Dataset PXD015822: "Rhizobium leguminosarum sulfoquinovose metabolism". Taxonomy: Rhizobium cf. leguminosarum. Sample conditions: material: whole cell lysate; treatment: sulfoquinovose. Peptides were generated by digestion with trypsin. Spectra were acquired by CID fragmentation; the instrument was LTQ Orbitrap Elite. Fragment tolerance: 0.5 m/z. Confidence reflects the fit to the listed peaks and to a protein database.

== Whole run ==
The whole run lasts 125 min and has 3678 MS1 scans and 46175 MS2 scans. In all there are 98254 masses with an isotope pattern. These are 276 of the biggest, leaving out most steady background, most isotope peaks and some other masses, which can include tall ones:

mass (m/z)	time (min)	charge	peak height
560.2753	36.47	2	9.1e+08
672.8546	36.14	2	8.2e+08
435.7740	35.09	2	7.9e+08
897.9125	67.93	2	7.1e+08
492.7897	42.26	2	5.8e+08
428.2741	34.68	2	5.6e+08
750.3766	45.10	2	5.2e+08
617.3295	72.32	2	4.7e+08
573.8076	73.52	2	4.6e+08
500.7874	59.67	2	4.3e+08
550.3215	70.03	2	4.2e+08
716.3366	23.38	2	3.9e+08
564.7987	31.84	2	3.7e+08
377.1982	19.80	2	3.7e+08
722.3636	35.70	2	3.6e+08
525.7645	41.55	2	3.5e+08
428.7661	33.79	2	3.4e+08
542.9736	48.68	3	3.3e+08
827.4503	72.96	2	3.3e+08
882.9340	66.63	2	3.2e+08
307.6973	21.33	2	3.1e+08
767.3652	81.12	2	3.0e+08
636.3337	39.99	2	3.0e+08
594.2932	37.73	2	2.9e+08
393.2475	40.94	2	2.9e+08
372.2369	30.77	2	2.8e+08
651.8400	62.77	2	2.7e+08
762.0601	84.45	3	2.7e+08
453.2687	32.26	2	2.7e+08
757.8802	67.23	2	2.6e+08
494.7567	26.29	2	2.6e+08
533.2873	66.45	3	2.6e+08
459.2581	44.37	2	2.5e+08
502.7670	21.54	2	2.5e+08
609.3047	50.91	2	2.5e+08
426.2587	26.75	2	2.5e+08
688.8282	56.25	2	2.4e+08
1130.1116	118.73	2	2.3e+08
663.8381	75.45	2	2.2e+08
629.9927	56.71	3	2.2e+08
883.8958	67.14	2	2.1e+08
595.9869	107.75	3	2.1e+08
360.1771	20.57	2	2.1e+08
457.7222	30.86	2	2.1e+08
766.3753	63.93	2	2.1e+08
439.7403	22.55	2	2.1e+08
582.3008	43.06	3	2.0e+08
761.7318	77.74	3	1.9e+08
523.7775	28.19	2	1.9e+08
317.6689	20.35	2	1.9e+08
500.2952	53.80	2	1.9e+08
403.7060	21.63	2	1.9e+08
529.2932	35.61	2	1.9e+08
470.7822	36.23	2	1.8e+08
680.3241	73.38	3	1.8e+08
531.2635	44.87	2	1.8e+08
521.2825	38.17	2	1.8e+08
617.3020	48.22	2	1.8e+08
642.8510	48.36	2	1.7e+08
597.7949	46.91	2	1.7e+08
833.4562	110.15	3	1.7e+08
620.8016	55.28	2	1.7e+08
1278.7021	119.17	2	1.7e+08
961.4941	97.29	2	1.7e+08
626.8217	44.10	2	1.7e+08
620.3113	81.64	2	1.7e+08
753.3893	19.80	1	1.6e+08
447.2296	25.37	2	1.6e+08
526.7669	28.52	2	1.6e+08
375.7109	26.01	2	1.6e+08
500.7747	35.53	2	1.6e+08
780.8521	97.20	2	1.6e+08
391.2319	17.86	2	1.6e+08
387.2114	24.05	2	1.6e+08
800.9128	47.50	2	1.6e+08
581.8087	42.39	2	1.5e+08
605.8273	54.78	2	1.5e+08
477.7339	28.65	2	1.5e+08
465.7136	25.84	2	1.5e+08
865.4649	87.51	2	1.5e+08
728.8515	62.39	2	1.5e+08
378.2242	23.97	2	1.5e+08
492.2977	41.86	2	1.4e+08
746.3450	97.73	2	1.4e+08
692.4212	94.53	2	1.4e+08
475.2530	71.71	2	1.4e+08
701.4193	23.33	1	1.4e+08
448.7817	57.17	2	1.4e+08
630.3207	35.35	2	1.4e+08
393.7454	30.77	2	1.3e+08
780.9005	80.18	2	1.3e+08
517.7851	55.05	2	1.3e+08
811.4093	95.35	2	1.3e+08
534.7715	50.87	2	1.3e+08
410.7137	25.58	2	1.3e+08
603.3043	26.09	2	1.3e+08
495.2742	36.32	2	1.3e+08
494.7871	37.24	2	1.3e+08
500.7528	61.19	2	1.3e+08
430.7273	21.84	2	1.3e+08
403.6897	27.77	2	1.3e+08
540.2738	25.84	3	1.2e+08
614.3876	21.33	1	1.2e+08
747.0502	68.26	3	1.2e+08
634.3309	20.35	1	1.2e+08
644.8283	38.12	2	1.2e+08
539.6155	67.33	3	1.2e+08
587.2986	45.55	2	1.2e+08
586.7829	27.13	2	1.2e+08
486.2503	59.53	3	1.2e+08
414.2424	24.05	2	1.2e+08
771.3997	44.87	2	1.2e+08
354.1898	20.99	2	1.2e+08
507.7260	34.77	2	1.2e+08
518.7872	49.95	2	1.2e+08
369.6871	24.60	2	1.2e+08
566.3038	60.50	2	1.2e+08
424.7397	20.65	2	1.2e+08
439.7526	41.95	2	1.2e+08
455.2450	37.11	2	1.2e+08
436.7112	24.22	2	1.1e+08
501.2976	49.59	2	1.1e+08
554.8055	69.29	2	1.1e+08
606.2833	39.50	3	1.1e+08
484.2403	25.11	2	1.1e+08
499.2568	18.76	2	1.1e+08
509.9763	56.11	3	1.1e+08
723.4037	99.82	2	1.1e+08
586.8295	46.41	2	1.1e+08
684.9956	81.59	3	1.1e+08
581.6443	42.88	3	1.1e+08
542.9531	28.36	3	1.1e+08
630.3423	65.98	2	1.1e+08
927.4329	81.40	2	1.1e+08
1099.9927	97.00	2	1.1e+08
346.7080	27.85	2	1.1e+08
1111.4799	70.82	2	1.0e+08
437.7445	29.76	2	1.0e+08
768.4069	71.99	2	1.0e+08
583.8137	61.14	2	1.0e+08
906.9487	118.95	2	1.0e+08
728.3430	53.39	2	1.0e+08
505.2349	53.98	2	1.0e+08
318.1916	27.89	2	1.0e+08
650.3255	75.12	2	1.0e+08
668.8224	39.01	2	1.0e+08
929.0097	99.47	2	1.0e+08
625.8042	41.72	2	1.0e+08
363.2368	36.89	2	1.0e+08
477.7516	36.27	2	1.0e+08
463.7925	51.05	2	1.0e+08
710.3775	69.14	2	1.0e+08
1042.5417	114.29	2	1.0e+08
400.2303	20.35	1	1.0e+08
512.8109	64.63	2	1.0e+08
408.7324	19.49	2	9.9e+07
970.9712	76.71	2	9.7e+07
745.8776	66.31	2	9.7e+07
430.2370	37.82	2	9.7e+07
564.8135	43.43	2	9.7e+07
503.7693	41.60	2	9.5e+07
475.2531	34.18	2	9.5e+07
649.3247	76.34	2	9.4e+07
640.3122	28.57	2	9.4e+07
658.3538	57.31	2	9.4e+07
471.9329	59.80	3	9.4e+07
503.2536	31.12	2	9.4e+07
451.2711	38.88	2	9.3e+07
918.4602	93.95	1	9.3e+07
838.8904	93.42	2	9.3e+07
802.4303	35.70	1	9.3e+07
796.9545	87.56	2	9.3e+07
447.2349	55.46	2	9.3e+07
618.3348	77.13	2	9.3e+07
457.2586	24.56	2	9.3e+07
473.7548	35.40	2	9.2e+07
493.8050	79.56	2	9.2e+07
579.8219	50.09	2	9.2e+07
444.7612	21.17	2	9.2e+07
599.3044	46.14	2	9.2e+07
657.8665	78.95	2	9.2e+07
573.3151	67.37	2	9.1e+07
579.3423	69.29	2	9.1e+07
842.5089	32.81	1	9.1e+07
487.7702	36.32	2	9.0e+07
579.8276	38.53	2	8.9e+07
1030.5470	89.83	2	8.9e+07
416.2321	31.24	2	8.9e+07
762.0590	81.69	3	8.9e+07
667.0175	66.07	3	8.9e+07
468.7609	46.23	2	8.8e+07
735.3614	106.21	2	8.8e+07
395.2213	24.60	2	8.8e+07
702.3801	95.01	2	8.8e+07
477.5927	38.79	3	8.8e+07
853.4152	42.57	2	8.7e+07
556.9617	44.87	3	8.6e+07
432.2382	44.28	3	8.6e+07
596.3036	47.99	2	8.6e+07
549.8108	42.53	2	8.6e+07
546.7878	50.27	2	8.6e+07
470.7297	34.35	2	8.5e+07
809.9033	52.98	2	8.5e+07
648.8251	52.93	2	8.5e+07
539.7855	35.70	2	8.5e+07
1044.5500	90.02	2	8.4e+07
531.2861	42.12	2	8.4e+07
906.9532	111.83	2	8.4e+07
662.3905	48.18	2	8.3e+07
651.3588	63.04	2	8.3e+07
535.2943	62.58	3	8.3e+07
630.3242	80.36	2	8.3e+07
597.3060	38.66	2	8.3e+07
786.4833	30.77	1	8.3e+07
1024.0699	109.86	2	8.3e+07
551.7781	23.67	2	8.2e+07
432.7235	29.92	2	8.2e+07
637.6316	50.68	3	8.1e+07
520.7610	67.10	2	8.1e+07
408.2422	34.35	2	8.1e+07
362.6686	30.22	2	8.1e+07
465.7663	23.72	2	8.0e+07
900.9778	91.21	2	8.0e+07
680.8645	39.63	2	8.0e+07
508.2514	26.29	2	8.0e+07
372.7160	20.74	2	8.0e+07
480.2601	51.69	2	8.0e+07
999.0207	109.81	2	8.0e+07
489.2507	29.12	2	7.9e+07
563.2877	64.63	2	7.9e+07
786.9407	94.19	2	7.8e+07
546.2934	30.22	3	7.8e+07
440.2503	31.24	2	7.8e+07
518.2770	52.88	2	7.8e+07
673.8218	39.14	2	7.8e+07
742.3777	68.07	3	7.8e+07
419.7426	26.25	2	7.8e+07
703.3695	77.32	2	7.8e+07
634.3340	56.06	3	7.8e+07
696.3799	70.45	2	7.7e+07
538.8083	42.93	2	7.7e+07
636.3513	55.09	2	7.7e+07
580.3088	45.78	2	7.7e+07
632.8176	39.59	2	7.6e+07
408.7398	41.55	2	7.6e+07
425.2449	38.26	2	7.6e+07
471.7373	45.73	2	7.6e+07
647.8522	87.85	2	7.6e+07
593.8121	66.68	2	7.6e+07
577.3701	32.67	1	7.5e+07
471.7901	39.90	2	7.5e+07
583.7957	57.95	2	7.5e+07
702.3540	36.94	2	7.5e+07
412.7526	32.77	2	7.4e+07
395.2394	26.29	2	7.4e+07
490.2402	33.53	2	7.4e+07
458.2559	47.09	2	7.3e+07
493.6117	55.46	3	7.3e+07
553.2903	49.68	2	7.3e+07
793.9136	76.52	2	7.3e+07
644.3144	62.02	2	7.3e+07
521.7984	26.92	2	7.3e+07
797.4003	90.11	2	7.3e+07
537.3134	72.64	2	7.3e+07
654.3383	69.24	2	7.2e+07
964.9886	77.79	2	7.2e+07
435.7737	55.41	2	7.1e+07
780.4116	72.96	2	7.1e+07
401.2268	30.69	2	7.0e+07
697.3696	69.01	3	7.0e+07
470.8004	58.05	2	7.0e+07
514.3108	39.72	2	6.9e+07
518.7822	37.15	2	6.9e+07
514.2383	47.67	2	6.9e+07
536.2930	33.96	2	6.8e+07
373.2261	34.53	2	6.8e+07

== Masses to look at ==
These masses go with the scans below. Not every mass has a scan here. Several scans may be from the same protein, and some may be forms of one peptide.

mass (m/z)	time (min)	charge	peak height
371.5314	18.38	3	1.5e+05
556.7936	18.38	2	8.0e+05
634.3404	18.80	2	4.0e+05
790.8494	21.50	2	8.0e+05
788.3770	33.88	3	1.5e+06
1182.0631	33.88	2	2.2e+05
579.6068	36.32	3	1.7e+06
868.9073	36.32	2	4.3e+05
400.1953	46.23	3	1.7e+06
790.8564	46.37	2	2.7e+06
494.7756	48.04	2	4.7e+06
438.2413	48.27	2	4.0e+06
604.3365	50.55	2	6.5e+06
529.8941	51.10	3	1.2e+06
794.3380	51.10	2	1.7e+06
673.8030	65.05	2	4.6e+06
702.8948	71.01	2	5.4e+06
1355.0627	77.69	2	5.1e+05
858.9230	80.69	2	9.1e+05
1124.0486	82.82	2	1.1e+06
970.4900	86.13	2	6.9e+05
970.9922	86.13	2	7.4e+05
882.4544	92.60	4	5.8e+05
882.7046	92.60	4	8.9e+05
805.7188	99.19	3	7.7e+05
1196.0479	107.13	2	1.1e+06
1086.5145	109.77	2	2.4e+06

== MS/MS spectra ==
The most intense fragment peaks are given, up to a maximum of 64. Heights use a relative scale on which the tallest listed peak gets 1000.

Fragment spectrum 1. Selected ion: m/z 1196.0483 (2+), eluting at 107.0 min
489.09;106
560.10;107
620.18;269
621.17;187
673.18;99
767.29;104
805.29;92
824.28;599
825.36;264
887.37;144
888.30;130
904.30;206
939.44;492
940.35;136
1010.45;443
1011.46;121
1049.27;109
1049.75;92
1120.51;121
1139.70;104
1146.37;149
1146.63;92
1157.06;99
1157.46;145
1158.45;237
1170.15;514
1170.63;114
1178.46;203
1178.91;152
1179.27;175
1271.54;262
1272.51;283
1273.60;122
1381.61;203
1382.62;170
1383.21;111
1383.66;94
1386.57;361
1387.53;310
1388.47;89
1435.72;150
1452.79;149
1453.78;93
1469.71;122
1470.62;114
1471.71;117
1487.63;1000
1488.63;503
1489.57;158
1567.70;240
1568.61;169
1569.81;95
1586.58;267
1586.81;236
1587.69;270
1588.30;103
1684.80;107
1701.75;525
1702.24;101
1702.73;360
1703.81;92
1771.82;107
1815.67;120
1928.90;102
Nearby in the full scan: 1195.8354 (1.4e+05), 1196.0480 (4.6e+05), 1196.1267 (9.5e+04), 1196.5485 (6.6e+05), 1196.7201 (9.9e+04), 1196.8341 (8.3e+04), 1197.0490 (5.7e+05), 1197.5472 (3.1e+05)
Fragment matches:
m/z 620.18: y5
m/z 767.29: y6 +F
m/z 824.28: y7 +G
m/z 939.44: y8 +D
m/z 1010.45: y9 +A
m/z 1157.46: y10 +F
m/z 1271.54: y11 +N
m/z 1386.57: y12 +D
m/z 1487.63: y13 +T
m/z 1586.58: y14 +V
m/z 1701.75: y15 +D
m/z 1928.90: y17 +NL
m/z 1139.70: y20 2+ +YAD
m/z 805.29: b7
m/z 904.30: b8 +V
m/z 1120.51: b10 +TD
m/z 1381.61: b12 +NF
m/z 1567.70: b14 +AD
m/z 1771.82: b16 +GF
m/z 887.37: b8-NH3
m/z 825.36: y7 isotope
m/z 940.35: y8 isotope
m/z 1011.46: y9 isotope
m/z 1382.62: b12 isotope
m/z 1387.53: y12 isotope
m/z 1488.63: y13 isotope
m/z 1568.61: b14 isotope
Suggested sequence: IYADNLDVTDNFADGFMNSLR
Estimated probability: 0.99

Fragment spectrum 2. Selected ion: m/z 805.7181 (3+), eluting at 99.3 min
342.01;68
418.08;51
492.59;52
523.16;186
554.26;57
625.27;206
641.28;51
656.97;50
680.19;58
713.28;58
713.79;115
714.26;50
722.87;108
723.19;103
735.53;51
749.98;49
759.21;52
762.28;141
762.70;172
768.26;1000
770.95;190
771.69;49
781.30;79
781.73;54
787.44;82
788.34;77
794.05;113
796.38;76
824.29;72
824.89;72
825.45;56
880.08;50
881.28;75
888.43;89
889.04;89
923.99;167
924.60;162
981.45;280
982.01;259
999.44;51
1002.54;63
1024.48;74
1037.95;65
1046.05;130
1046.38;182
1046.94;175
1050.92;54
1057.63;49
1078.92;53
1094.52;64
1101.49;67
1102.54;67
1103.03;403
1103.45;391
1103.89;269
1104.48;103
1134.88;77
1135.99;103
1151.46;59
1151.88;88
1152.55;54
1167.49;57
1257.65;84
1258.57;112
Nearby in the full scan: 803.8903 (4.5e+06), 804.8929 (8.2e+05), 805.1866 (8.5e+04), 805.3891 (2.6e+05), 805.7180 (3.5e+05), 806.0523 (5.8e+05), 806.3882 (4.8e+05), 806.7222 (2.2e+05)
Fragment matches:
m/z 680.19: y5
m/z 1167.49: y10
m/z 888.43: y15 2+
m/z 923.99: y16 2+ +A
m/z 1046.38: y18 2+ +ED
m/z 1103.03: y19 2+ +N
m/z 1151.88: y20 2+ +P
m/z 1002.54: b9
m/z 1101.49: b10 +V
m/z 625.27: b11 2+ +F
m/z 999.44: b18 2+
m/z 981.45: y8 or y17 2+
Suggested sequence: LPNEDAQSFVFDATSLFDRDK
Estimated probability: 0.99

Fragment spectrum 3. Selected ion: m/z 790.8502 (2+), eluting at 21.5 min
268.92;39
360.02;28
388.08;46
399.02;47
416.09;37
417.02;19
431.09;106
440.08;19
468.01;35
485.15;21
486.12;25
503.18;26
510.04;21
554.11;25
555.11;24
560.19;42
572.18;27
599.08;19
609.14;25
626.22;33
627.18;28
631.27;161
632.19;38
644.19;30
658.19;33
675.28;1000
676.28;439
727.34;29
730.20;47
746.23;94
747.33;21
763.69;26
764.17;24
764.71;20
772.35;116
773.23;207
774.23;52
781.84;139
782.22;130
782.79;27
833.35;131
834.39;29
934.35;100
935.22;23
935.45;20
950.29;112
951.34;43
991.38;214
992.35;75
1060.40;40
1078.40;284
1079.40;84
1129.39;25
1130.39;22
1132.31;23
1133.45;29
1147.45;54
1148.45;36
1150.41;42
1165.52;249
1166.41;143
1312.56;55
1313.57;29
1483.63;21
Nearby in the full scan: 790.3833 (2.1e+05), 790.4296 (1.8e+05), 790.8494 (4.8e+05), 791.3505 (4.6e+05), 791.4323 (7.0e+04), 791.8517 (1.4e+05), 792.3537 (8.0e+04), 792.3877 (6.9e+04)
Fragment matches:
m/z 360.02: y3 +GQR
m/z 431.09: y4 +A
m/z 560.19: y5 +E
m/z 631.27: y6 +A
m/z 746.23: y7 +D
m/z 833.35: y8 +S
m/z 934.35: y9 +T
m/z 991.38: y10 +G
m/z 1078.40: y11 +S
m/z 1165.52: y12 +S
m/z 1312.56: y13 +F
m/z 1483.63: y15 +GN
m/z 268.92: b3 +PGN
m/z 416.09: b4 +F
m/z 503.18: b5 +S
m/z 950.29: b10
m/z 1150.41: b12 +AE
m/z 1060.40: y11-H2O
m/z 1147.45: y12-H2O
m/z 399.02: b4-NH3
m/z 485.15: b5-H2O
m/z 486.12: b5-NH3
m/z 572.18: b6-H2O
m/z 730.20: b8-H2O
m/z 1132.31: b12-H2O
m/z 1133.45: b12-NH3
m/z 388.08: a4
m/z 781.84: p-H2O 2+
m/z 632.19: y6 isotope
m/z 747.33: y7 isotope
m/z 834.39: y8 isotope
m/z 935.22: y9 isotope
m/z 951.34: b10 isotope
m/z 992.35: y10 isotope
m/z 1079.40: y11 isotope
m/z 1166.41: y12 isotope
m/z 1313.57: y13 isotope
Suggested sequence: PGNFSSGTSDAEAGQR
Estimated probability: 0.99

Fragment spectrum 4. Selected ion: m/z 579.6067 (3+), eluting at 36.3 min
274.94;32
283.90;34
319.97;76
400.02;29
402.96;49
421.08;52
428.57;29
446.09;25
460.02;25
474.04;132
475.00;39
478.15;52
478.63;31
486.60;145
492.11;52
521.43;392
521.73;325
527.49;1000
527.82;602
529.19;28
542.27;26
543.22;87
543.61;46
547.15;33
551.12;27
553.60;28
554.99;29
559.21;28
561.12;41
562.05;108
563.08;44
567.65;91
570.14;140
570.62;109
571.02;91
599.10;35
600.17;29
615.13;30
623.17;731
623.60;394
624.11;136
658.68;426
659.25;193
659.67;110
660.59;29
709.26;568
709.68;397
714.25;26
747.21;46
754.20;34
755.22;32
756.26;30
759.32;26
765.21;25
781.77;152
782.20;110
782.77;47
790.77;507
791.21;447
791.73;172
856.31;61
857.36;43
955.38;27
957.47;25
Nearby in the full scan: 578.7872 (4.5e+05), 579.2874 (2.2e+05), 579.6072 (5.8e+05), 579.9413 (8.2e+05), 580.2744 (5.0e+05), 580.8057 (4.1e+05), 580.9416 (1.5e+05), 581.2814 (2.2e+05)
Fragment matches:
m/z 486.60: y8 2+
m/z 543.22: y9 2+ +L
m/z 623.17: y10 2+ +C[Carbamidomethyl]
m/z 658.68: y11 2+ +A
m/z 709.26: y12 2+ +T
m/z 790.77: y13 2+ +Y
m/z 527.82: y13 3+
m/z 421.08: b4
m/z 492.11: b5 +A
m/z 765.21: b7 +C[Carbamidomethyl]L
m/z 781.77: b14 2+ or y13-H2O 2+
Suggested sequence: GVYTAC[Carbamidomethyl]LPC[Carbamidomethyl]AEDPKR
Estimated probability: 0.99

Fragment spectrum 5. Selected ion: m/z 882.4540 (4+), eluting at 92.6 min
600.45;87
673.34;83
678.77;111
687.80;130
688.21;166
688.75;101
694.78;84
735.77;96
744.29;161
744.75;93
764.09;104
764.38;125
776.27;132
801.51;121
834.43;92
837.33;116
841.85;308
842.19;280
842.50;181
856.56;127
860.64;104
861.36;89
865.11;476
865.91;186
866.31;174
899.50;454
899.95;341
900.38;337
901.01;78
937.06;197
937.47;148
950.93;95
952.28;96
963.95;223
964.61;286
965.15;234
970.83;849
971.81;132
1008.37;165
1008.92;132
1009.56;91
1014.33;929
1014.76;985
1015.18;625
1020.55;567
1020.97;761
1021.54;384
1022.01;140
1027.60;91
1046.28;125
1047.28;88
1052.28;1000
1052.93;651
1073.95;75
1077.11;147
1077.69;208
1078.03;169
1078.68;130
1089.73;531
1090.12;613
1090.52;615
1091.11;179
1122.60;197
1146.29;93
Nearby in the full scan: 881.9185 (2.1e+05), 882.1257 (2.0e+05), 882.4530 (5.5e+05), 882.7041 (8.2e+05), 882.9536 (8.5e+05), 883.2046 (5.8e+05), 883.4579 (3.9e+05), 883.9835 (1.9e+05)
Fragment matches:
m/z 673.34: y6
m/z 899.50: y16 2+
m/z 963.95: y17 2+ +E
m/z 1020.97: y18 2+ +L
m/z 1077.11: y19 2+ +I
m/z 1014.33: y27 3+
m/z 1089.73: y29 3+ +IL
m/z 865.11: y23 3+ or b15 2+
m/z 970.83: b17 2+ or y26 3+
Suggested sequence: YPILMTTDNSTHILEPIAQIYARPDEQLAGR
Estimated probability: 0.90

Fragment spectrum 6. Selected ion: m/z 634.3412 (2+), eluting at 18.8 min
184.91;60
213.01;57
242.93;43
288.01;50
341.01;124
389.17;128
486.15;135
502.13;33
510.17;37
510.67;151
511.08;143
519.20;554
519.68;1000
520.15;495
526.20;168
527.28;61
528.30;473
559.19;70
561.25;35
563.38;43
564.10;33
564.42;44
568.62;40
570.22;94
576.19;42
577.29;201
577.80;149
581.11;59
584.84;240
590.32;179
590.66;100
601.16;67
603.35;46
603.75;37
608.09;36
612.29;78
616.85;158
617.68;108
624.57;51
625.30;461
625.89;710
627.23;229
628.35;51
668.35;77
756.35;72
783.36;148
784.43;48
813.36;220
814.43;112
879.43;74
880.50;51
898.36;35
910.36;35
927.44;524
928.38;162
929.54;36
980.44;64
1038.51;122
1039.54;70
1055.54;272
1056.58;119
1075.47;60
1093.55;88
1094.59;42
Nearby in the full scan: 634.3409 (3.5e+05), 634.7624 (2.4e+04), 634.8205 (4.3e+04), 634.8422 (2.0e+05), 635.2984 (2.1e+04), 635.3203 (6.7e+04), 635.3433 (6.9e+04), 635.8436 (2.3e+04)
Fragment matches:
m/z 288.01: y2 +IR
m/z 389.17: y3 +T
m/z 526.20: y4 +H
m/z 627.23: y5 +T
m/z 756.35: y6 +E
m/z 813.36: y7 +G
m/z 927.44: y8 +N
m/z 1055.54: y9 +Q
m/z 528.30: y9 2+
m/z 584.84: y10 2+ +I
m/z 213.01: b2 +VI
m/z 341.01: b3 +Q
m/z 879.43: b8
m/z 980.44: b9 +T
m/z 1093.55: b10 +I
m/z 910.36: y8-NH3
m/z 1038.51: y9-NH3
m/z 519.20: y9-H2O 2+
m/z 1075.47: b10-H2O
m/z 625.30: p-H2O 2+
m/z 527.28: y4 isotope
m/z 628.35: y5 isotope
m/z 814.43: y7 isotope
m/z 880.50: b8 isotope
m/z 928.38: y8 isotope
m/z 1039.54: y9-NH3 isotope
m/z 1056.58: y9 isotope
m/z 1094.59: b10 isotope
Suggested sequence: VIQNGETHTIR
Estimated probability: 0.99

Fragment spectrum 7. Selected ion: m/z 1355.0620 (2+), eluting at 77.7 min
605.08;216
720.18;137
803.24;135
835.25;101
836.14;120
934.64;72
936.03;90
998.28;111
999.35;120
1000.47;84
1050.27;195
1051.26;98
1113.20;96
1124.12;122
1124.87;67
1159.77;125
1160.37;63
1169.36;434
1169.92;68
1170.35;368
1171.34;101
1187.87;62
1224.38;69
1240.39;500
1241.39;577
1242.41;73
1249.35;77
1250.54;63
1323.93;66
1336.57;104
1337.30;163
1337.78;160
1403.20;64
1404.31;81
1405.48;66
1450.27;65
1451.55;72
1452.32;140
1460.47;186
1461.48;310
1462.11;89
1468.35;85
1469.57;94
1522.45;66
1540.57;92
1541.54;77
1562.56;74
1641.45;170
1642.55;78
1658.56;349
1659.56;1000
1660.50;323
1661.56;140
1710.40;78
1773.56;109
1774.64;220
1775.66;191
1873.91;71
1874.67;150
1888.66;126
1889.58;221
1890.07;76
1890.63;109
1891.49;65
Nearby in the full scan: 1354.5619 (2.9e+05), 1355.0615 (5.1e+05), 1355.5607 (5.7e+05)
Fragment matches:
m/z 605.08: y6
m/z 720.18: y7 +D
m/z 835.25: y8 +D
m/z 998.28: y9 +Y
m/z 1113.20: y10 +N[Deamidated]
m/z 1241.39: y12 +AG
m/z 1404.31: y13 +Y
m/z 1461.48: y14 +G
m/z 1562.56: y15 +T
m/z 1659.56: y16 +P
m/z 1774.64: y17 +D
m/z 1889.58: y18 +D
m/z 1124.87: y21 2+ +LNM
m/z 1159.77: y22 2+ +A
m/z 1050.27: b10
m/z 1468.35: b14
m/z 1874.67: b18
m/z 803.24: b8-NH3
m/z 1451.55: b14-NH3
m/z 1522.45: b15-NH3
m/z 1051.26: b10 isotope
m/z 1242.41: y12 isotope
m/z 1405.48: y13 isotope
m/z 1660.50: y16 isotope
m/z 1775.66: y17 isotope
Suggested sequence: GDAFALNMDDPTGYAGN[Deamidated]YDDGNSATR
Estimated probability: 0.45
Other candidates: GDAFALNMDDPTGYAGNYDDGNSATR picked at isotope +1 (0.25); GDAFALN[Deamidated]MDDPTGYAGNYDDGNSATR (0.15); GDAFALNMDDPTGYAGNYDDGN[Deamidated]SATR (0.05)
The 1 Da shift has two readings: isotope or deamidation.

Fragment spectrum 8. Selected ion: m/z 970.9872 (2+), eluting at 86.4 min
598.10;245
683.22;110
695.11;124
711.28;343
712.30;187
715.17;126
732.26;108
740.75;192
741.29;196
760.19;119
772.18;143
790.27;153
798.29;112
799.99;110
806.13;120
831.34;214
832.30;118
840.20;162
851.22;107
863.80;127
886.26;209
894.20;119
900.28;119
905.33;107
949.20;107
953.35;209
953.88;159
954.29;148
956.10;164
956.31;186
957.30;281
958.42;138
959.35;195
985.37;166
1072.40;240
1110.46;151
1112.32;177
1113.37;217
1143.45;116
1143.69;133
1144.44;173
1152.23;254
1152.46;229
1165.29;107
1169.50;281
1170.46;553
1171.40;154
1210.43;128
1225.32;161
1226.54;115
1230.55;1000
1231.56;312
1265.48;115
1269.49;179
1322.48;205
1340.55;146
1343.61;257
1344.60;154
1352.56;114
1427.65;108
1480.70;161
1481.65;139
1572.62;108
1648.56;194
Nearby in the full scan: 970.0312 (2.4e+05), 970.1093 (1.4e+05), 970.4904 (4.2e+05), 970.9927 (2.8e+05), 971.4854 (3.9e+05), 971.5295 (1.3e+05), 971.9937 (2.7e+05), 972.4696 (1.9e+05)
Fragment matches:
m/z 715.17: y6
m/z 957.30: y8 +Q[Deamidated]I
m/z 1170.46: y11 +GGV
m/z 1269.49: y12 +V
m/z 1427.65: y14 +SA
m/z 1322.48: b14-H2O
m/z 1113.37: y10 or b12
m/z 1340.55: y13 or b14
m/z 958.42: y8 isotope
m/z 1171.40: y11 isotope
Suggested sequence: DADLVSAVGGVQ[Deamidated]INYAGYK
Estimated probability: 0.25
Other candidates: DADLVSAVGGVQIN[Deamidated]YAGYK (0.05); another sequence or form (0.70)
These differ only in where the modification sits.

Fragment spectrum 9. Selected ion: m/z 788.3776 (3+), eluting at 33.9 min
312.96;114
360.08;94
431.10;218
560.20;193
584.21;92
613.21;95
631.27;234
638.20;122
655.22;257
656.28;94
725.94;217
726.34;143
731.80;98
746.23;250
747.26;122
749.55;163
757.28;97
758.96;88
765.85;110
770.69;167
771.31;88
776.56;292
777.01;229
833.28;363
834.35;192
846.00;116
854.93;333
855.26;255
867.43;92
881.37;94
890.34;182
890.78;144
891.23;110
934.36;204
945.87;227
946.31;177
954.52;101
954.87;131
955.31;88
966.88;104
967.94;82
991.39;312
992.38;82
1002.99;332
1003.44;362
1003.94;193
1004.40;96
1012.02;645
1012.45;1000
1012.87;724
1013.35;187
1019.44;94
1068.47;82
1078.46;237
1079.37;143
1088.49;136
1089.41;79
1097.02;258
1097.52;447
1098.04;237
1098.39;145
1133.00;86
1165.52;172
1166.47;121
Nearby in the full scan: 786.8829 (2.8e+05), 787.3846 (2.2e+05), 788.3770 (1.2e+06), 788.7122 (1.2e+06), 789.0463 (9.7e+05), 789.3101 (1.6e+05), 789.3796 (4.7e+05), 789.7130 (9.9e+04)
Relative to scan 3, the neutral mass is about 782.43 Da heavier. Recurring here: scan 3's y5, y6, y7, y8, y9, y10, y11 and y12.
Fragment matches:
m/z 360.08: y3 +GQR
m/z 431.10: y4 +A
m/z 560.20: y5 +E
m/z 631.27: y6 +A
m/z 746.23: y7 +D
m/z 833.28: y8 +S
m/z 934.36: y9 +T
m/z 991.39: y10 +G
m/z 1078.46: y11 +S
m/z 1165.52: y12 +S
m/z 854.93: y17 2+
m/z 890.34: y18 2+ +A
m/z 954.87: y19 2+ +Q
m/z 1012.45: y20 2+ +D
m/z 1068.47: y21 2+ +I
m/z 1097.02: y22 2+ +G
m/z 1133.00: y23 2+ +A
m/z 584.21: b6
m/z 655.22: b7 +A
m/z 765.85: b16 2+
m/z 966.88: b20 2+
m/z 613.21: y6-H2O
m/z 638.20: b7-NH3
m/z 656.28: b7 isotope
m/z 747.26: y7 isotope
m/z 834.35: y8 isotope
m/z 992.38: y10 isotope
m/z 1079.37: y11 isotope
m/z 1166.47: y12 isotope
Suggested sequence: VAGIDQAKPGNFSSGTSDAEAGQR
Estimated probability: 0.99

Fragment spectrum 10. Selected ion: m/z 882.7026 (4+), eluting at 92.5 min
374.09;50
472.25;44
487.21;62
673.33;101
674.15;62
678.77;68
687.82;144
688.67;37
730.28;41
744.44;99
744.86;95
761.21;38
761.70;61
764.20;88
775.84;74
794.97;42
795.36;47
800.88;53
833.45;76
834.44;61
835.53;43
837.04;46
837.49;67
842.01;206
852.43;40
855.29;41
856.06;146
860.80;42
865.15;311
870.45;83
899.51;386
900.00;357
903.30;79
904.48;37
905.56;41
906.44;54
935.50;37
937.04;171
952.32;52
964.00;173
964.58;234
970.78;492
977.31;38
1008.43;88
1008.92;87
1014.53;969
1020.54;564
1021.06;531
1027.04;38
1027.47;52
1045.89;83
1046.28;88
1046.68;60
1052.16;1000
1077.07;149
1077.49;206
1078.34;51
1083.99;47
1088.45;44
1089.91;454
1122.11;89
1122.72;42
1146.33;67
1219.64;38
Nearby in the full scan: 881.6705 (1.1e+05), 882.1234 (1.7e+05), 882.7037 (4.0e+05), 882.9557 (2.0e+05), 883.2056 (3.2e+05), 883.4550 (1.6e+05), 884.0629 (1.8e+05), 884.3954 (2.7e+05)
Fragment matches:
m/z 673.33: y6
m/z 899.51: y16 2+
m/z 964.00: y17 2+ +E
m/z 1020.54: y18 2+ +L
m/z 1077.49: y19 2+ +I
m/z 764.20: y20 3+ +H
m/z 937.04: y25 3+
m/z 1014.53: y27 3+ +MT
m/z 1052.16: y28 3+ +L
m/z 1089.91: y29 3+ +I
m/z 1122.11: y30 3+ +P
m/z 374.09: b3 +YPI
m/z 487.21: b4 +L
m/z 935.50: b8
m/z 687.82: b12 2+
m/z 744.44: b13 2+ +I
m/z 842.01: y15-H2O 2+
m/z 1219.64: b11-H2O
m/z 865.15: y23 3+ or b15 2+
m/z 970.78: b17 2+ or y26 3+
Suggested sequence: YPILMTTDNSTHILEPIAQIYARPDEQLAGR picked at isotope +1
Estimated probability: 0.35
Other candidates: YPILMTTDNSTHILEPIAQ[Deamidated]IYARPDEQLAGR (0.30); YPILMTTDNSTHILEPIAQIYARPDEQ[Deamidated]LAGR (0.20); another sequence or form (0.15)

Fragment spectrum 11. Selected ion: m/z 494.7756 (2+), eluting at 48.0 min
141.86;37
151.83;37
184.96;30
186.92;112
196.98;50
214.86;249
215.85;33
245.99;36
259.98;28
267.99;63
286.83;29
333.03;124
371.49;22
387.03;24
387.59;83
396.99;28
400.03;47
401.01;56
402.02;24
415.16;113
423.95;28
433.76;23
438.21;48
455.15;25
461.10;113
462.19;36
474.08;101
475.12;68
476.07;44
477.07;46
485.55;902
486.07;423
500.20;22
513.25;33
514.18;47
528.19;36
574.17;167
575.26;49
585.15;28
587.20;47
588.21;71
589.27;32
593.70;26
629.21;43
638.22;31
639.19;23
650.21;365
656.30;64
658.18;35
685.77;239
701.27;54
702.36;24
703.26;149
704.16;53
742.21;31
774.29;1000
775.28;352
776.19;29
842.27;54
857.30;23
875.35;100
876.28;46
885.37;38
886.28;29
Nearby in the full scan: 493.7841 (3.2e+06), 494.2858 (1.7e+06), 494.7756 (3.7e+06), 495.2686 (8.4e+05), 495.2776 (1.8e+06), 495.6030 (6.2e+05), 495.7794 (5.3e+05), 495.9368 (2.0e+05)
Fragment matches:
m/z 333.03: y2 +WK
m/z 461.10: y3 +Q
m/z 574.17: y4 +L
m/z 703.26: y5 +E
m/z 774.29: y6 +A
m/z 387.59: y6 2+
m/z 875.35: y7 +T
m/z 214.86: b2 +LT
m/z 415.16: b4 +AE
m/z 528.19: b5 +L
m/z 656.30: b6 +Q
m/z 842.27: b7 +W
m/z 857.30: y7-H2O
m/z 196.98: b2-H2O
m/z 267.99: b3-H2O
m/z 396.99: b4-H2O
m/z 638.22: b6-H2O
m/z 186.92: a2
m/z 500.20: a5
m/z 485.55: p-H2O 2+
m/z 462.19: y3 isotope
m/z 575.26: y4 isotope
m/z 704.16: y5 isotope
m/z 775.28: y6 isotope
m/z 876.28: y7 isotope
Suggested sequence: LTAELQWK
Estimated probability: 0.99

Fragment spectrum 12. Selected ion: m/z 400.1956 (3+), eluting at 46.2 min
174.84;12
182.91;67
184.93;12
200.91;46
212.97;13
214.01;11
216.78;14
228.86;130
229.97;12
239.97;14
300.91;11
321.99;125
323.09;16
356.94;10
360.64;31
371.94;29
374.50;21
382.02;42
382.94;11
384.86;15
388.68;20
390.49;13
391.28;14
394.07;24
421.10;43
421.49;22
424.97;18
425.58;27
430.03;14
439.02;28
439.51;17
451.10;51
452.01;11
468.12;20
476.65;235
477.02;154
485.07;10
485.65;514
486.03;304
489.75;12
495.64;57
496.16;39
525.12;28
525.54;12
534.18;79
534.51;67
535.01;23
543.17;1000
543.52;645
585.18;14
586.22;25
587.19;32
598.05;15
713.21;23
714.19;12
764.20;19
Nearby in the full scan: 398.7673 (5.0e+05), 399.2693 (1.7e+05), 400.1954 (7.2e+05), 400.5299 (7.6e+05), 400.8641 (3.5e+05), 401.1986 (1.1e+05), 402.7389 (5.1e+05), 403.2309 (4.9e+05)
Fragment matches:
m/z 321.99: y2 +FR
m/z 451.10: y3 +E
m/z 713.21: y5 +DF
m/z 421.10: y6 2+ +K
m/z 485.65: y7 2+ +E
m/z 543.17: y8 2+ +D
m/z 228.86: b2 +LD
m/z 374.50: b6 2+
m/z 439.02: b7 2+ +E
m/z 476.65: y7-H2O 2+
m/z 200.91: a2
m/z 452.01: y3 isotope
m/z 714.19: y5 isotope
Suggested sequence: LDEKDFEFR
Estimated probability: 0.99

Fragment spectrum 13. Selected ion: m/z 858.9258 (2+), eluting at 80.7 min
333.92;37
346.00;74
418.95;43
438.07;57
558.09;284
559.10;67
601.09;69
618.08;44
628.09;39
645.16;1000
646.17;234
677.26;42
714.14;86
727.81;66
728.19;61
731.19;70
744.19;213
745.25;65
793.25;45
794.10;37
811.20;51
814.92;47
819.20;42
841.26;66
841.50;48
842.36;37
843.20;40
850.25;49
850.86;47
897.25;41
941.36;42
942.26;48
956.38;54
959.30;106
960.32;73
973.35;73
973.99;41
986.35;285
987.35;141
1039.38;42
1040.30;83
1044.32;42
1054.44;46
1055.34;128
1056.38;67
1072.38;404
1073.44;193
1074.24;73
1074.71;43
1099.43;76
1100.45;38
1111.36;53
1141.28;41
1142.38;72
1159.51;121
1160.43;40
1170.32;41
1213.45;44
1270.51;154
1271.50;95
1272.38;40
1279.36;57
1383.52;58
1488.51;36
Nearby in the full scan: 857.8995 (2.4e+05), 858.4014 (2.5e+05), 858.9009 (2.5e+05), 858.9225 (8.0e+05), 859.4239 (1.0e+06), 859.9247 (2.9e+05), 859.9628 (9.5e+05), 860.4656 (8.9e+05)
Fragment matches:
m/z 346.00: y3 +GNR
m/z 558.09: y5 +PD
m/z 645.16: y6 +S
m/z 744.19: y7 +V
m/z 986.35: y9 +EL
m/z 1099.43: y10 +I
m/z 1213.45: y11 +N
m/z 1270.51: y12 +G
m/z 1383.52: y13 +I
m/z 727.81: y14 2+ +A
m/z 793.25: y15 2+ +M
m/z 333.92: b3 +MMA
m/z 618.08: b6 +IGN
m/z 731.19: b7 +I
m/z 973.35: b9 +EL
m/z 1072.38: b10 +V
m/z 1159.51: b11 +S
m/z 628.09: y6-NH3
m/z 601.09: b6-NH3
m/z 714.14: b7-NH3
m/z 843.20: b8-NH3
m/z 956.38: b9-NH3
m/z 1054.44: b10-H2O
m/z 1055.34: b10-NH3
m/z 1142.38: b11-NH3
m/z 559.10: y5 isotope
m/z 646.17: y6 isotope
m/z 745.25: y7 isotope
m/z 987.35: y9 isotope
m/z 1056.38: b10-NH3 isotope
m/z 1073.44: b10 isotope
m/z 1100.45: y10 isotope
m/z 1160.43: b11 isotope
m/z 1271.50: y12 isotope
Suggested sequence: MMAIGNIELVSPDGNR
Estimated probability: 0.99

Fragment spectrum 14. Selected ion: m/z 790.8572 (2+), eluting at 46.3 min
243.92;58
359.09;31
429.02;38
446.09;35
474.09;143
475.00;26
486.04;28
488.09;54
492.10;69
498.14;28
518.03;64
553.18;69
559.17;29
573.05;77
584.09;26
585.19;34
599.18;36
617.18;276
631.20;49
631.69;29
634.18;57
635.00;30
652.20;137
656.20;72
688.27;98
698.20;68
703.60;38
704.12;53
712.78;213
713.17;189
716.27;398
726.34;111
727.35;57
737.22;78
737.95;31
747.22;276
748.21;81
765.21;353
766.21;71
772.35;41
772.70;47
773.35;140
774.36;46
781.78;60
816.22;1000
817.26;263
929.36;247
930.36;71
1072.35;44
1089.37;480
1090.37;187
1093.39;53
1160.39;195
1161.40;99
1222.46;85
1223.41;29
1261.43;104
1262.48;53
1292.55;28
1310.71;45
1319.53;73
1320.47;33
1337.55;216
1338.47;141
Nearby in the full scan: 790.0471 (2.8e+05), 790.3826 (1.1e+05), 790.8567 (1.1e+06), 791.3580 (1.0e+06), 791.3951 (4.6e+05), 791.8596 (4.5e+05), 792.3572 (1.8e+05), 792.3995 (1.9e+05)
Against scan 4, the neutral mass is about 156.10 Da lighter. The peaks in common include scan 4's b5 and b7. Shifted by that mass, divided by the ion's charge: that scan's y12 2+ to 631.20 (y11 2+ here), y13 2+ to 712.78 (y12 2+ here).
Fragment matches:
m/z 359.09: y3 +DPK
m/z 488.09: y4 +E
m/z 559.17: y5 +A
m/z 816.22: y7 +PC[Carbamidomethyl]
m/z 929.36: y8 +L
m/z 1089.37: y9 +C[Carbamidomethyl]
m/z 1160.39: y10 +A
m/z 1261.43: y11 +T
m/z 631.20: y11 2+
m/z 712.78: y12 2+ +Y
m/z 492.10: b5
m/z 652.20: b6 +C[Carbamidomethyl]
m/z 765.21: b7 +L
m/z 1093.39: b10 +PC[Carbamidomethyl]A
m/z 1222.46: b11 +E
m/z 1337.55: b12 +D
m/z 1072.35: y9-NH3
m/z 474.09: b5-H2O
m/z 634.18: b6-H2O
m/z 747.22: b7-H2O
m/z 1319.53: b12-H2O
m/z 781.78: p-H2O 2+
m/z 475.00: b5-H2O isotope
m/z 635.00: b6-H2O isotope
m/z 748.21: b7-H2O isotope
m/z 766.21: b7 isotope
m/z 817.26: y7 isotope
m/z 930.36: y8 isotope
m/z 1090.37: y9 isotope
m/z 1161.40: y10 isotope
m/z 1223.41: b11 isotope
m/z 1262.48: y11 isotope
m/z 1320.47: b12-H2O isotope
m/z 1338.47: b12 isotope
Suggested sequence: GVYTAC[Carbamidomethyl]LPC[Carbamidomethyl]AEDPK
Estimated probability: 0.99

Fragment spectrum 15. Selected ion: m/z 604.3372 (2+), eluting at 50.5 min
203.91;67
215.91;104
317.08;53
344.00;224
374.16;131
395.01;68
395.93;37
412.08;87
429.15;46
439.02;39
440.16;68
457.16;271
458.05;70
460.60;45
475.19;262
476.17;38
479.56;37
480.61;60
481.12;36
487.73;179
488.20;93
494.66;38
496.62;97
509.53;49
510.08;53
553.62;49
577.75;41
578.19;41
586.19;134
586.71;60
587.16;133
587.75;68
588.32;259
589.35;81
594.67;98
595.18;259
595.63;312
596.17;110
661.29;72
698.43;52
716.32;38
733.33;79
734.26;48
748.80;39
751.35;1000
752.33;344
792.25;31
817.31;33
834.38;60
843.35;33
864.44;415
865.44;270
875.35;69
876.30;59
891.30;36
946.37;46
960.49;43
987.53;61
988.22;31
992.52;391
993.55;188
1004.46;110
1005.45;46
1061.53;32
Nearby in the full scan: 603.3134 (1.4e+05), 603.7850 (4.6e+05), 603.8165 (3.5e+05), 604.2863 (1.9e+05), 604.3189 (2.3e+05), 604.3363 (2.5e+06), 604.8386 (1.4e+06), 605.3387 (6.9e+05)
Fragment matches:
m/z 203.91: y2 +GK
m/z 317.08: y3 +L
m/z 374.16: y4 +G
m/z 475.19: y5 +T
m/z 588.32: y6 +L
m/z 751.35: y7 +Y
m/z 864.44: y8 +I
m/z 992.52: y9 +Q
m/z 496.62: y9 2+
m/z 215.91: b2 +TN
m/z 344.00: b3 +Q
m/z 457.16: b4 +I
m/z 834.38: b7 +YLT
m/z 891.30: b8 +G
m/z 1004.46: b9 +L
m/z 1061.53: b10 +G
m/z 487.73: y9-H2O 2+
m/z 440.16: b4-NH3
m/z 716.32: b6-NH3
m/z 817.31: b7-NH3
m/z 987.53: b9-NH3
m/z 429.15: a4
m/z 595.63: p-H2O 2+
m/z 458.05: b4 isotope
m/z 476.17: y5 isotope
m/z 589.35: y6 isotope
m/z 752.33: y7 isotope
m/z 865.44: y8 isotope
m/z 993.55: y9 isotope
m/z 1005.45: b9 isotope
Suggested sequence: TNQIYLTGLGK
Estimated probability: 0.99

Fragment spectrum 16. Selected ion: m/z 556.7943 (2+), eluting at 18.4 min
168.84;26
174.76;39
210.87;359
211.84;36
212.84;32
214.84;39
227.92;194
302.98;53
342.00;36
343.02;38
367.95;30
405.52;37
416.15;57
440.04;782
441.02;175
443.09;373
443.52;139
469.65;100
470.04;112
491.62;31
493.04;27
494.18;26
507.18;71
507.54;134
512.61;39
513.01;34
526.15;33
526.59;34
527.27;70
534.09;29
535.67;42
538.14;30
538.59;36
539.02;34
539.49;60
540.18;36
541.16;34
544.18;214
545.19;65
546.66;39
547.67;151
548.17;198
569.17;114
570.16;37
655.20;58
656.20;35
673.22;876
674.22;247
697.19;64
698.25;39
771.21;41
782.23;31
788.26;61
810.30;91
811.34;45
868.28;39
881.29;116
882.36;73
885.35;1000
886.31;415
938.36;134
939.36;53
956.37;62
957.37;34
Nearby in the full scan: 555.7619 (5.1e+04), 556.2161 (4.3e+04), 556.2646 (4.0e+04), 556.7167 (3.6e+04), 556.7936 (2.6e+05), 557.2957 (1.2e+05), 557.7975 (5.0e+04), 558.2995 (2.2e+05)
Fragment matches:
m/z 302.98: y3 +AGR
m/z 416.15: y4 +L
m/z 544.18: y5 +Q
m/z 673.22: y6 +E
m/z 788.26: y7 +D
m/z 885.35: y8 +P
m/z 443.09: y8 2+
m/z 227.92: b2 +AR
m/z 440.04: b4 +PD
m/z 569.17: b5 +E
m/z 697.19: b6 +Q
m/z 810.30: b7 +L
m/z 881.29: b8 +A
m/z 938.36: b9 +G
m/z 469.65: b9 2+
m/z 526.15: y5-H2O
m/z 655.20: y6-H2O
m/z 771.21: y7-NH3
m/z 868.28: y8-NH3
m/z 547.67: p-H2O 2+
m/z 441.02: b4 isotope
m/z 545.19: y5 isotope
m/z 570.16: b5 isotope
m/z 674.22: y6 isotope
m/z 811.34: b7 isotope
m/z 882.36: b8 isotope
m/z 886.31: y8 isotope
m/z 939.36: b9 isotope
Suggested sequence: ARPDEQLAGR
Estimated probability: 0.99

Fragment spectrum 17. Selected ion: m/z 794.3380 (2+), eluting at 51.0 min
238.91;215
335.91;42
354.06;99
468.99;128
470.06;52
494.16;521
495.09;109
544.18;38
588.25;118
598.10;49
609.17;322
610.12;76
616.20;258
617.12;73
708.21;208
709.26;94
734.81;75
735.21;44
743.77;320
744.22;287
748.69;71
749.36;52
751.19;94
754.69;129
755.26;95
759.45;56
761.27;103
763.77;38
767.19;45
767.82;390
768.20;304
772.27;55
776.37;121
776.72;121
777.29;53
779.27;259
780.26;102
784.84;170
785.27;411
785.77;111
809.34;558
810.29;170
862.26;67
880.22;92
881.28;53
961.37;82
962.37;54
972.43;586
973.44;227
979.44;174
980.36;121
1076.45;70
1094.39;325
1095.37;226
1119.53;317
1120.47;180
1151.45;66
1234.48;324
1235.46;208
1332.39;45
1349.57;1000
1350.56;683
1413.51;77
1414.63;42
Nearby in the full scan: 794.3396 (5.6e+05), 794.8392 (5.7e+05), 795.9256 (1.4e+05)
Fragment matches:
m/z 494.16: y4
m/z 609.17: y5 +D
m/z 708.21: y6 +V
m/z 809.34: y7 +T
m/z 972.43: y8 +Y
m/z 1119.53: y9 +F
m/z 1234.48: y10 +D
m/z 1349.57: y11 +D
m/z 743.77: y12 2+ +H
m/z 354.06: b3 +THD
m/z 468.99: b4 +D
m/z 616.20: b5 +F
m/z 779.27: b6 +Y
m/z 880.22: b7 +T
m/z 979.44: b8 +V
m/z 1094.39: b9 +D
m/z 1151.45: b10 +G
m/z 1413.51: b12 +FD
m/z 734.81: y12-H2O 2+
m/z 598.10: b5-H2O
m/z 761.27: b6-H2O
m/z 862.26: b7-H2O
m/z 961.37: b8-H2O
m/z 1076.45: b9-H2O
m/z 588.25: a5
m/z 785.27: p-H2O 2+
m/z 470.06: b4 isotope
m/z 495.09: y4 isotope
m/z 610.12: y5 isotope
m/z 617.12: b5 isotope
m/z 709.26: y6 isotope
m/z 780.26: b6 isotope
m/z 810.29: y7 isotope
m/z 881.28: b7 isotope
m/z 973.44: y8 isotope
m/z 980.36: b8 isotope
m/z 1095.37: b9 isotope
m/z 1120.47: y9 isotope
m/z 1235.46: y10 isotope
m/z 1350.56: y11 isotope
m/z 1414.63: b12 isotope
Suggested sequence: THDDFYTVDGFDR
Estimated probability: 0.99

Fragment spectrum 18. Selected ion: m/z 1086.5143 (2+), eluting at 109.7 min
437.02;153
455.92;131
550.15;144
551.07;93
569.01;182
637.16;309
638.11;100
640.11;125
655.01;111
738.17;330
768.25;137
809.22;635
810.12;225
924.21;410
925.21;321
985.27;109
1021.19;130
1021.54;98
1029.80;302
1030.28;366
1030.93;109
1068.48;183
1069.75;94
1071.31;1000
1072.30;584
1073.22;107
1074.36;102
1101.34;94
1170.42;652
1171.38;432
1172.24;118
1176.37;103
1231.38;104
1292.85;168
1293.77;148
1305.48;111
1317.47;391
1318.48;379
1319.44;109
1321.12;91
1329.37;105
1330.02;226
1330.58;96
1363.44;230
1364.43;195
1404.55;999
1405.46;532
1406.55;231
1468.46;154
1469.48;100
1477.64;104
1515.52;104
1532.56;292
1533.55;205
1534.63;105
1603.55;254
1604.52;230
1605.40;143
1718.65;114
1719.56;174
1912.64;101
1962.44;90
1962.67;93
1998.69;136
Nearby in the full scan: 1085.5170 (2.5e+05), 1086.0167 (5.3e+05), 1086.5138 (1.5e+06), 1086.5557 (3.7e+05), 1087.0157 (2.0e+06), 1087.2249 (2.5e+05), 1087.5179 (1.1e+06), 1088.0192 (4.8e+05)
Against scan 2, this peptide measures about 243.12 Da lighter. The peaks in common include scan 2's b10. Moved by the same mass, divided by the ion's charge: that scan's y10 to 924.21 (y8 here), y20 2+ to 1030.28 (y18 2+ here).
Fragment matches:
m/z 550.15: y4
m/z 637.16: y5 +S
m/z 738.17: y6 +T
m/z 809.22: y7 +A
m/z 924.21: y8 +D
m/z 1071.31: y9 +F
m/z 1170.42: y10 +V
m/z 1317.47: y11 +F
m/z 1404.55: y12 +S
m/z 1532.56: y13 +Q
m/z 1603.55: y14 +A
m/z 1718.65: y15 +D
m/z 1030.28: y18 2+ +PNE
m/z 569.01: b5
m/z 640.11: b6 +A
m/z 768.25: b7 +Q
m/z 1101.34: b10 +SFV
m/z 1363.44: b12 +FD
m/z 1515.52: y13-NH3
m/z 985.27: b9-NH3
m/z 1231.38: b11-NH3
m/z 437.02: y3 or b4-NH3
m/z 638.11: y5 isotope
m/z 810.12: y7 isotope
m/z 1072.30: y9 isotope
m/z 1171.38: y10 isotope
m/z 1318.48: y11 isotope
m/z 1364.43: b12 isotope
m/z 1405.46: y12 isotope
m/z 1533.55: y13 isotope
Suggested sequence: LPNEDAQSFVFDATSLFDR
Estimated probability: 0.99

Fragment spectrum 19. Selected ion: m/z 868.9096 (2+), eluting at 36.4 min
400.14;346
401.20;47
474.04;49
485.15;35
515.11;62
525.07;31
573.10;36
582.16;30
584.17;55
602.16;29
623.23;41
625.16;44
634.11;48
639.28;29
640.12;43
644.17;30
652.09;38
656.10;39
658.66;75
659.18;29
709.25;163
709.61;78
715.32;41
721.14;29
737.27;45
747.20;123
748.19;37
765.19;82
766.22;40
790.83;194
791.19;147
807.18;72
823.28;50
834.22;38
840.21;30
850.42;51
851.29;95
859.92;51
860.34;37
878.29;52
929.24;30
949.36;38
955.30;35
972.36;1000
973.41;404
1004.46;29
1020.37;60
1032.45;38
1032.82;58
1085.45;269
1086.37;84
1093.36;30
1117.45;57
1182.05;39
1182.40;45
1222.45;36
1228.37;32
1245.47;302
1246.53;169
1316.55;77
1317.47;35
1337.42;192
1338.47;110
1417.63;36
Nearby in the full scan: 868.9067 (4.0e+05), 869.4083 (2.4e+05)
The same neutral mass as scan 4, in a different charge state and at about the same time. Recurring here: scan 4's b7, y10 2+, y11 2+, y12 2+ and y13 2+.
Fragment matches:
m/z 400.14: y3 +PKR
m/z 515.11: y4 +D
m/z 644.17: y5 +E
m/z 715.32: y6 +A
m/z 972.36: y8 +PC[Carbamidomethyl]
m/z 1085.45: y9 +L
m/z 1245.47: y10 +C[Carbamidomethyl]
m/z 623.23: y10 2+
m/z 1316.55: y11 +A
m/z 658.66: y11 2+
m/z 1417.63: y12 +T
m/z 709.25: y12 2+
m/z 790.83: y13 2+ +Y
m/z 652.09: b6
m/z 765.19: b7 +L
m/z 1093.36: b10 +PC[Carbamidomethyl]A
m/z 1222.45: b11 +E
m/z 1337.42: b12 +D
m/z 955.30: y8-NH3
m/z 1228.37: y10-NH3
m/z 474.04: b5-H2O
m/z 634.11: b6-H2O
m/z 747.20: b7-H2O
m/z 737.27: a7
m/z 859.92: p-H2O 2+
m/z 401.20: y3 isotope
m/z 748.19: b7-H2O isotope
m/z 766.22: b7 isotope
m/z 973.41: y8 isotope
m/z 1086.37: y9 isotope
m/z 1246.53: y10 isotope
m/z 1317.47: y11 isotope
m/z 1338.47: b12 isotope
Suggested sequence: GVYTAC[Carbamidomethyl]LPC[Carbamidomethyl]AEDPKR
Estimated probability: 0.99

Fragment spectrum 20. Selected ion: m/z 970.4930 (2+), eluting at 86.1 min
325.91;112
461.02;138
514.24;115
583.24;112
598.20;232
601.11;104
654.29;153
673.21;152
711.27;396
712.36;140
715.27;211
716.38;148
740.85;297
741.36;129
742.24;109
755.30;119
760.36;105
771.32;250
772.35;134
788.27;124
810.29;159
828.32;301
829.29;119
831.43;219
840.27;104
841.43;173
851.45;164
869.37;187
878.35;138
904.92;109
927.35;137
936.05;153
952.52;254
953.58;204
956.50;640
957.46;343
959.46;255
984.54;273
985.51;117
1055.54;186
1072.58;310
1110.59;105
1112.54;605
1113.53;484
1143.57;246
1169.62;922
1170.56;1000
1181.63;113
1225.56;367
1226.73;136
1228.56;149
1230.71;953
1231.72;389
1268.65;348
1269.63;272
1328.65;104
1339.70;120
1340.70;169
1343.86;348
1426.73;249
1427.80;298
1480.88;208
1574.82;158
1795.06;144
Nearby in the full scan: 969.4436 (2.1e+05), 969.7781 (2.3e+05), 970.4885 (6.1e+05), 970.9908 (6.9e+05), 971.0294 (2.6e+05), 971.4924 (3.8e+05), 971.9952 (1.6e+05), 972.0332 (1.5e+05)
Fragment matches:
m/z 715.27: y6
m/z 956.50: y8 +QI
m/z 1055.54: y9 +V
m/z 1112.54: y10 +G
m/z 1169.62: y11 +G
m/z 1268.65: y12 +V
m/z 1426.73: y14 +SA
m/z 514.24: b5
m/z 771.32: b8 +SAV
m/z 984.54: b11 +GGV
m/z 1225.56: b13 +QI
m/z 654.29: b7-H2O
m/z 583.24: b6-H2O or y5-H2O
m/z 810.29: b9-H2O or y7-H2O
m/z 828.32: y7 or b9
m/z 1339.70: y13 or b14
m/z 772.35: b8 isotope
m/z 957.46: y8 isotope
m/z 985.51: b11 isotope
m/z 1113.53: y10 isotope
m/z 1226.73: b13 isotope
m/z 1269.63: y12 isotope
Suggested sequence: DADLVSAVGGVQINYAGYK
Estimated probability: 0.99

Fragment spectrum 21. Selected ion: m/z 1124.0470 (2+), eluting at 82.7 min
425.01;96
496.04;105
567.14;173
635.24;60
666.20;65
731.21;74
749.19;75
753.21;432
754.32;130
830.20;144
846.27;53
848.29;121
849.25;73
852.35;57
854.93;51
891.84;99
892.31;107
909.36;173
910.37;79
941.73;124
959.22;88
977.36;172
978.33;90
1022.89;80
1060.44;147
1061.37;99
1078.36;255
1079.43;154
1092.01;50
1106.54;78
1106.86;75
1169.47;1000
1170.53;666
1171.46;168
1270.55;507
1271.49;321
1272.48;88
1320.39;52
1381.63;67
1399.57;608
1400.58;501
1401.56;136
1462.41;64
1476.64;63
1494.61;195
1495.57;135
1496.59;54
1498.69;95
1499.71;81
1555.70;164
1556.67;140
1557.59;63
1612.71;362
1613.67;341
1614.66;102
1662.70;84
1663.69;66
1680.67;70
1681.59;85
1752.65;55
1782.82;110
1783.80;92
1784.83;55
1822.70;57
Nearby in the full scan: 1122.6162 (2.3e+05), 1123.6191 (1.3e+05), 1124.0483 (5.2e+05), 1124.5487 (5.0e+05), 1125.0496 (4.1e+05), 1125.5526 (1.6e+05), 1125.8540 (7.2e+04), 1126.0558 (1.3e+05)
Fragment matches:
m/z 425.01: y3 +SYR
m/z 496.04: y4 +A
m/z 567.14: y5 +A
m/z 666.20: y6 +V
m/z 753.21: y7 +S
m/z 852.35: y8 +V
m/z 909.36: y9 +G
m/z 1169.47: y11 +PY
m/z 1270.55: y12 +T
m/z 1399.57: y13 +E
m/z 1498.69: y14 +V
m/z 1555.70: y15 +G
m/z 1612.71: y16 +G
m/z 1782.82: y18 +GL
m/z 891.84: y18 2+
m/z 941.73: y19 2+ +V
m/z 1022.89: y20 2+ +Y
m/z 635.24: b6
m/z 749.19: b8 +GG
m/z 848.29: b9 +V
m/z 977.36: b10 +E
m/z 1078.36: b11 +T
m/z 1494.61: b15
m/z 1680.67: b17 +SV
m/z 1822.70: b19 +AA
m/z 1381.63: y13-H2O
m/z 731.21: b8-H2O
m/z 830.20: b9-H2O
m/z 959.22: b10-H2O
m/z 1060.44: b11-H2O
m/z 1320.39: b13-H2O
m/z 1476.64: b15-H2O
m/z 1662.70: b17-H2O
m/z 754.32: y7 isotope
m/z 849.25: b9 isotope
m/z 910.37: y9 isotope
m/z 978.33: b10 isotope
m/z 1061.37: b11-H2O isotope
m/z 1079.43: b11 isotope
m/z 1170.53: y11 isotope
m/z 1271.49: y12 isotope
m/z 1400.58: y13 isotope
m/z 1495.57: b15 isotope
m/z 1499.71: y14 isotope
m/z 1556.67: y15 isotope
m/z 1613.67: y16 isotope
m/z 1681.59: b17 isotope
m/z 1783.80: y18 isotope
Suggested sequence: SDYVGLGGVETPYGVSVAASYR
Estimated probability: 0.99

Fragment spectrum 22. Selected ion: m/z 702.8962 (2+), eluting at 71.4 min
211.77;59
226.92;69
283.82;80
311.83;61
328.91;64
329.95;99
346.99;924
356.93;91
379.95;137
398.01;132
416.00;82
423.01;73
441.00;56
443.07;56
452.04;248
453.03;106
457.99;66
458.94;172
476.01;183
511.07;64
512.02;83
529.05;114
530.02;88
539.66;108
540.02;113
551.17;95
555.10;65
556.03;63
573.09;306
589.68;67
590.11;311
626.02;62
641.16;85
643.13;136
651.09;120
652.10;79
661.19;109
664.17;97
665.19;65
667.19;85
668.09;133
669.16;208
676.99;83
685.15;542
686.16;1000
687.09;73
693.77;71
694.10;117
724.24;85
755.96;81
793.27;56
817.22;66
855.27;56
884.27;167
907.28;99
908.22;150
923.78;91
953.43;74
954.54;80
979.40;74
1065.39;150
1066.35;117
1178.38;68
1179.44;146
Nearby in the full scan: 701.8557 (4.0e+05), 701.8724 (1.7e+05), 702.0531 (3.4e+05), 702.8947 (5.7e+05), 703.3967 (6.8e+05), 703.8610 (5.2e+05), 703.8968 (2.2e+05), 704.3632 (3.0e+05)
Fragment matches:
m/z 452.04: y3 +YNR
m/z 551.17: y4 +V
m/z 664.17: y5 +L
m/z 793.27: y6 +E
m/z 907.28: y7 +N
m/z 1065.39: y9 +SA
m/z 590.11: y10 2+ +L
m/z 953.43: b9
m/z 724.24: b7-NH3
m/z 694.10: p-H2O 2+
m/z 1066.35: y9 isotope
Suggested sequence: LLLSANELVYNR
Estimated probability: 0.90

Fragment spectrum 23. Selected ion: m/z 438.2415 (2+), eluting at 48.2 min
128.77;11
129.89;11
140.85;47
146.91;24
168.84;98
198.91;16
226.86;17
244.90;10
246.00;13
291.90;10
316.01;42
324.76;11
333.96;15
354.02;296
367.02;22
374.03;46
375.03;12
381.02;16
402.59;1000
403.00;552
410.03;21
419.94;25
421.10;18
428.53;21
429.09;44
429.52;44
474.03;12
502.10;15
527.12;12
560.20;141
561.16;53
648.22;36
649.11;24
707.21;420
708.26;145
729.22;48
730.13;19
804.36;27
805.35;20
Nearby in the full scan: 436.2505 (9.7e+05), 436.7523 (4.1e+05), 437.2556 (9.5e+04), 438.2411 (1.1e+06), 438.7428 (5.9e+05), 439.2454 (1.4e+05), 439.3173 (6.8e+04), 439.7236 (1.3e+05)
Fragment matches:
m/z 146.91: y1 +K
m/z 246.00: y2 +V
m/z 374.03: y3 +Q
m/z 560.20: y4 +W
m/z 707.21: y5 +F
m/z 354.02: y5 2+
m/z 804.36: y6 +P
m/z 402.59: y6 2+
m/z 168.84: b2 +AP
m/z 316.01: b3 +F
m/z 502.10: b4 +W
m/z 729.22: b6 +QV
m/z 140.85: a2
m/z 429.09: p-H2O 2+
m/z 375.03: y3 isotope
m/z 561.16: y4 isotope
m/z 708.26: y5 isotope
m/z 730.13: b6 isotope
Suggested sequence: APFWQVK
Estimated probability: 0.99

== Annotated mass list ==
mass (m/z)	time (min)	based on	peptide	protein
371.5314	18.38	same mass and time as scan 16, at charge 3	ARPDEQLAGR	lptD
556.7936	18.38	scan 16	ARPDEQLAGR	lptD
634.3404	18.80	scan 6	VIQNGETHTIR	lptD
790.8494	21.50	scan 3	PGNFSSGTSDAEAGQR	lptD
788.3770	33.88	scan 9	VAGIDQAKPGNFSSGTSDAEAGQR	lptD
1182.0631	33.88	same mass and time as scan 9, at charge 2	VAGIDQAKPGNFSSGTSDAEAGQR	lptD
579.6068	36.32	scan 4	GVYTAC[Carbamidomethyl]LPC[Carbamidomethyl]AEDPKR	a variant or close relative of lptD
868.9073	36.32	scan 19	GVYTAC[Carbamidomethyl]LPC[Carbamidomethyl]AEDPKR	a variant or close relative of lptD
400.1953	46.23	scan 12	LDEKDFEFR	lptD
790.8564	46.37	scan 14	GVYTAC[Carbamidomethyl]LPC[Carbamidomethyl]AEDPK	a variant or close relative of lptD
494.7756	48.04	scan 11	LTAELQWK	lptD
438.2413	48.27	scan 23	APFWQVK	lptD
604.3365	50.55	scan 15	TNQIYLTGLGK	lptD
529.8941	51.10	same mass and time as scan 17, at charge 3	THDDFYTVDGFDR	lptD
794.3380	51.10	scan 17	THDDFYTVDGFDR	lptD
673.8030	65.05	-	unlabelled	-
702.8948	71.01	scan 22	LLLSANELVYNR	lptD
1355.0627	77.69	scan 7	GDAFALNMDDPTGYAGN[Deamidated]YDDGNSATR (uncertain)	lptD
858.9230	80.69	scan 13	MMAIGNIELVSPDGNR	lptD
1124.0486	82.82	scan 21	SDYVGLGGVETPYGVSVAASYR	lptD
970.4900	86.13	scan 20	DADLVSAVGGVQINYAGYK	lptD
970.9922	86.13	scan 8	DADLVSAVGGVQ[Deamidated]INYAGYK (only a guess)	lptD, if the peptide is right
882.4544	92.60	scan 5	YPILMTTDNSTHILEPIAQIYARPDEQLAGR	lptD
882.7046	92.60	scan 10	YPILMTTDNSTHILEPIAQIYARPDEQLAGR picked at isotope +1 (modification uncertain)	lptD
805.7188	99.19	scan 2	LPNEDAQSFVFDATSLFDRDK	lptD
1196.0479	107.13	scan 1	IYADNLDVTDNFADGFMNSLR	a variant or close relative of lptD
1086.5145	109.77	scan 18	LPNEDAQSFVFDATSLFDR	lptD

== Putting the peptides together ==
- Scans 1, 2, 3, 4, 5, 6, 7, 9, 10, 11, 12, 13, 14, 15, 16, 17, 18, 19, 20, 21, 22 and 23: 20 peptides of LPS-assembly protein LptD (lptD, A0A7Y2W4A0, Rhizobium laguerreae) or of its close relatives. Scan 8 may belong here too.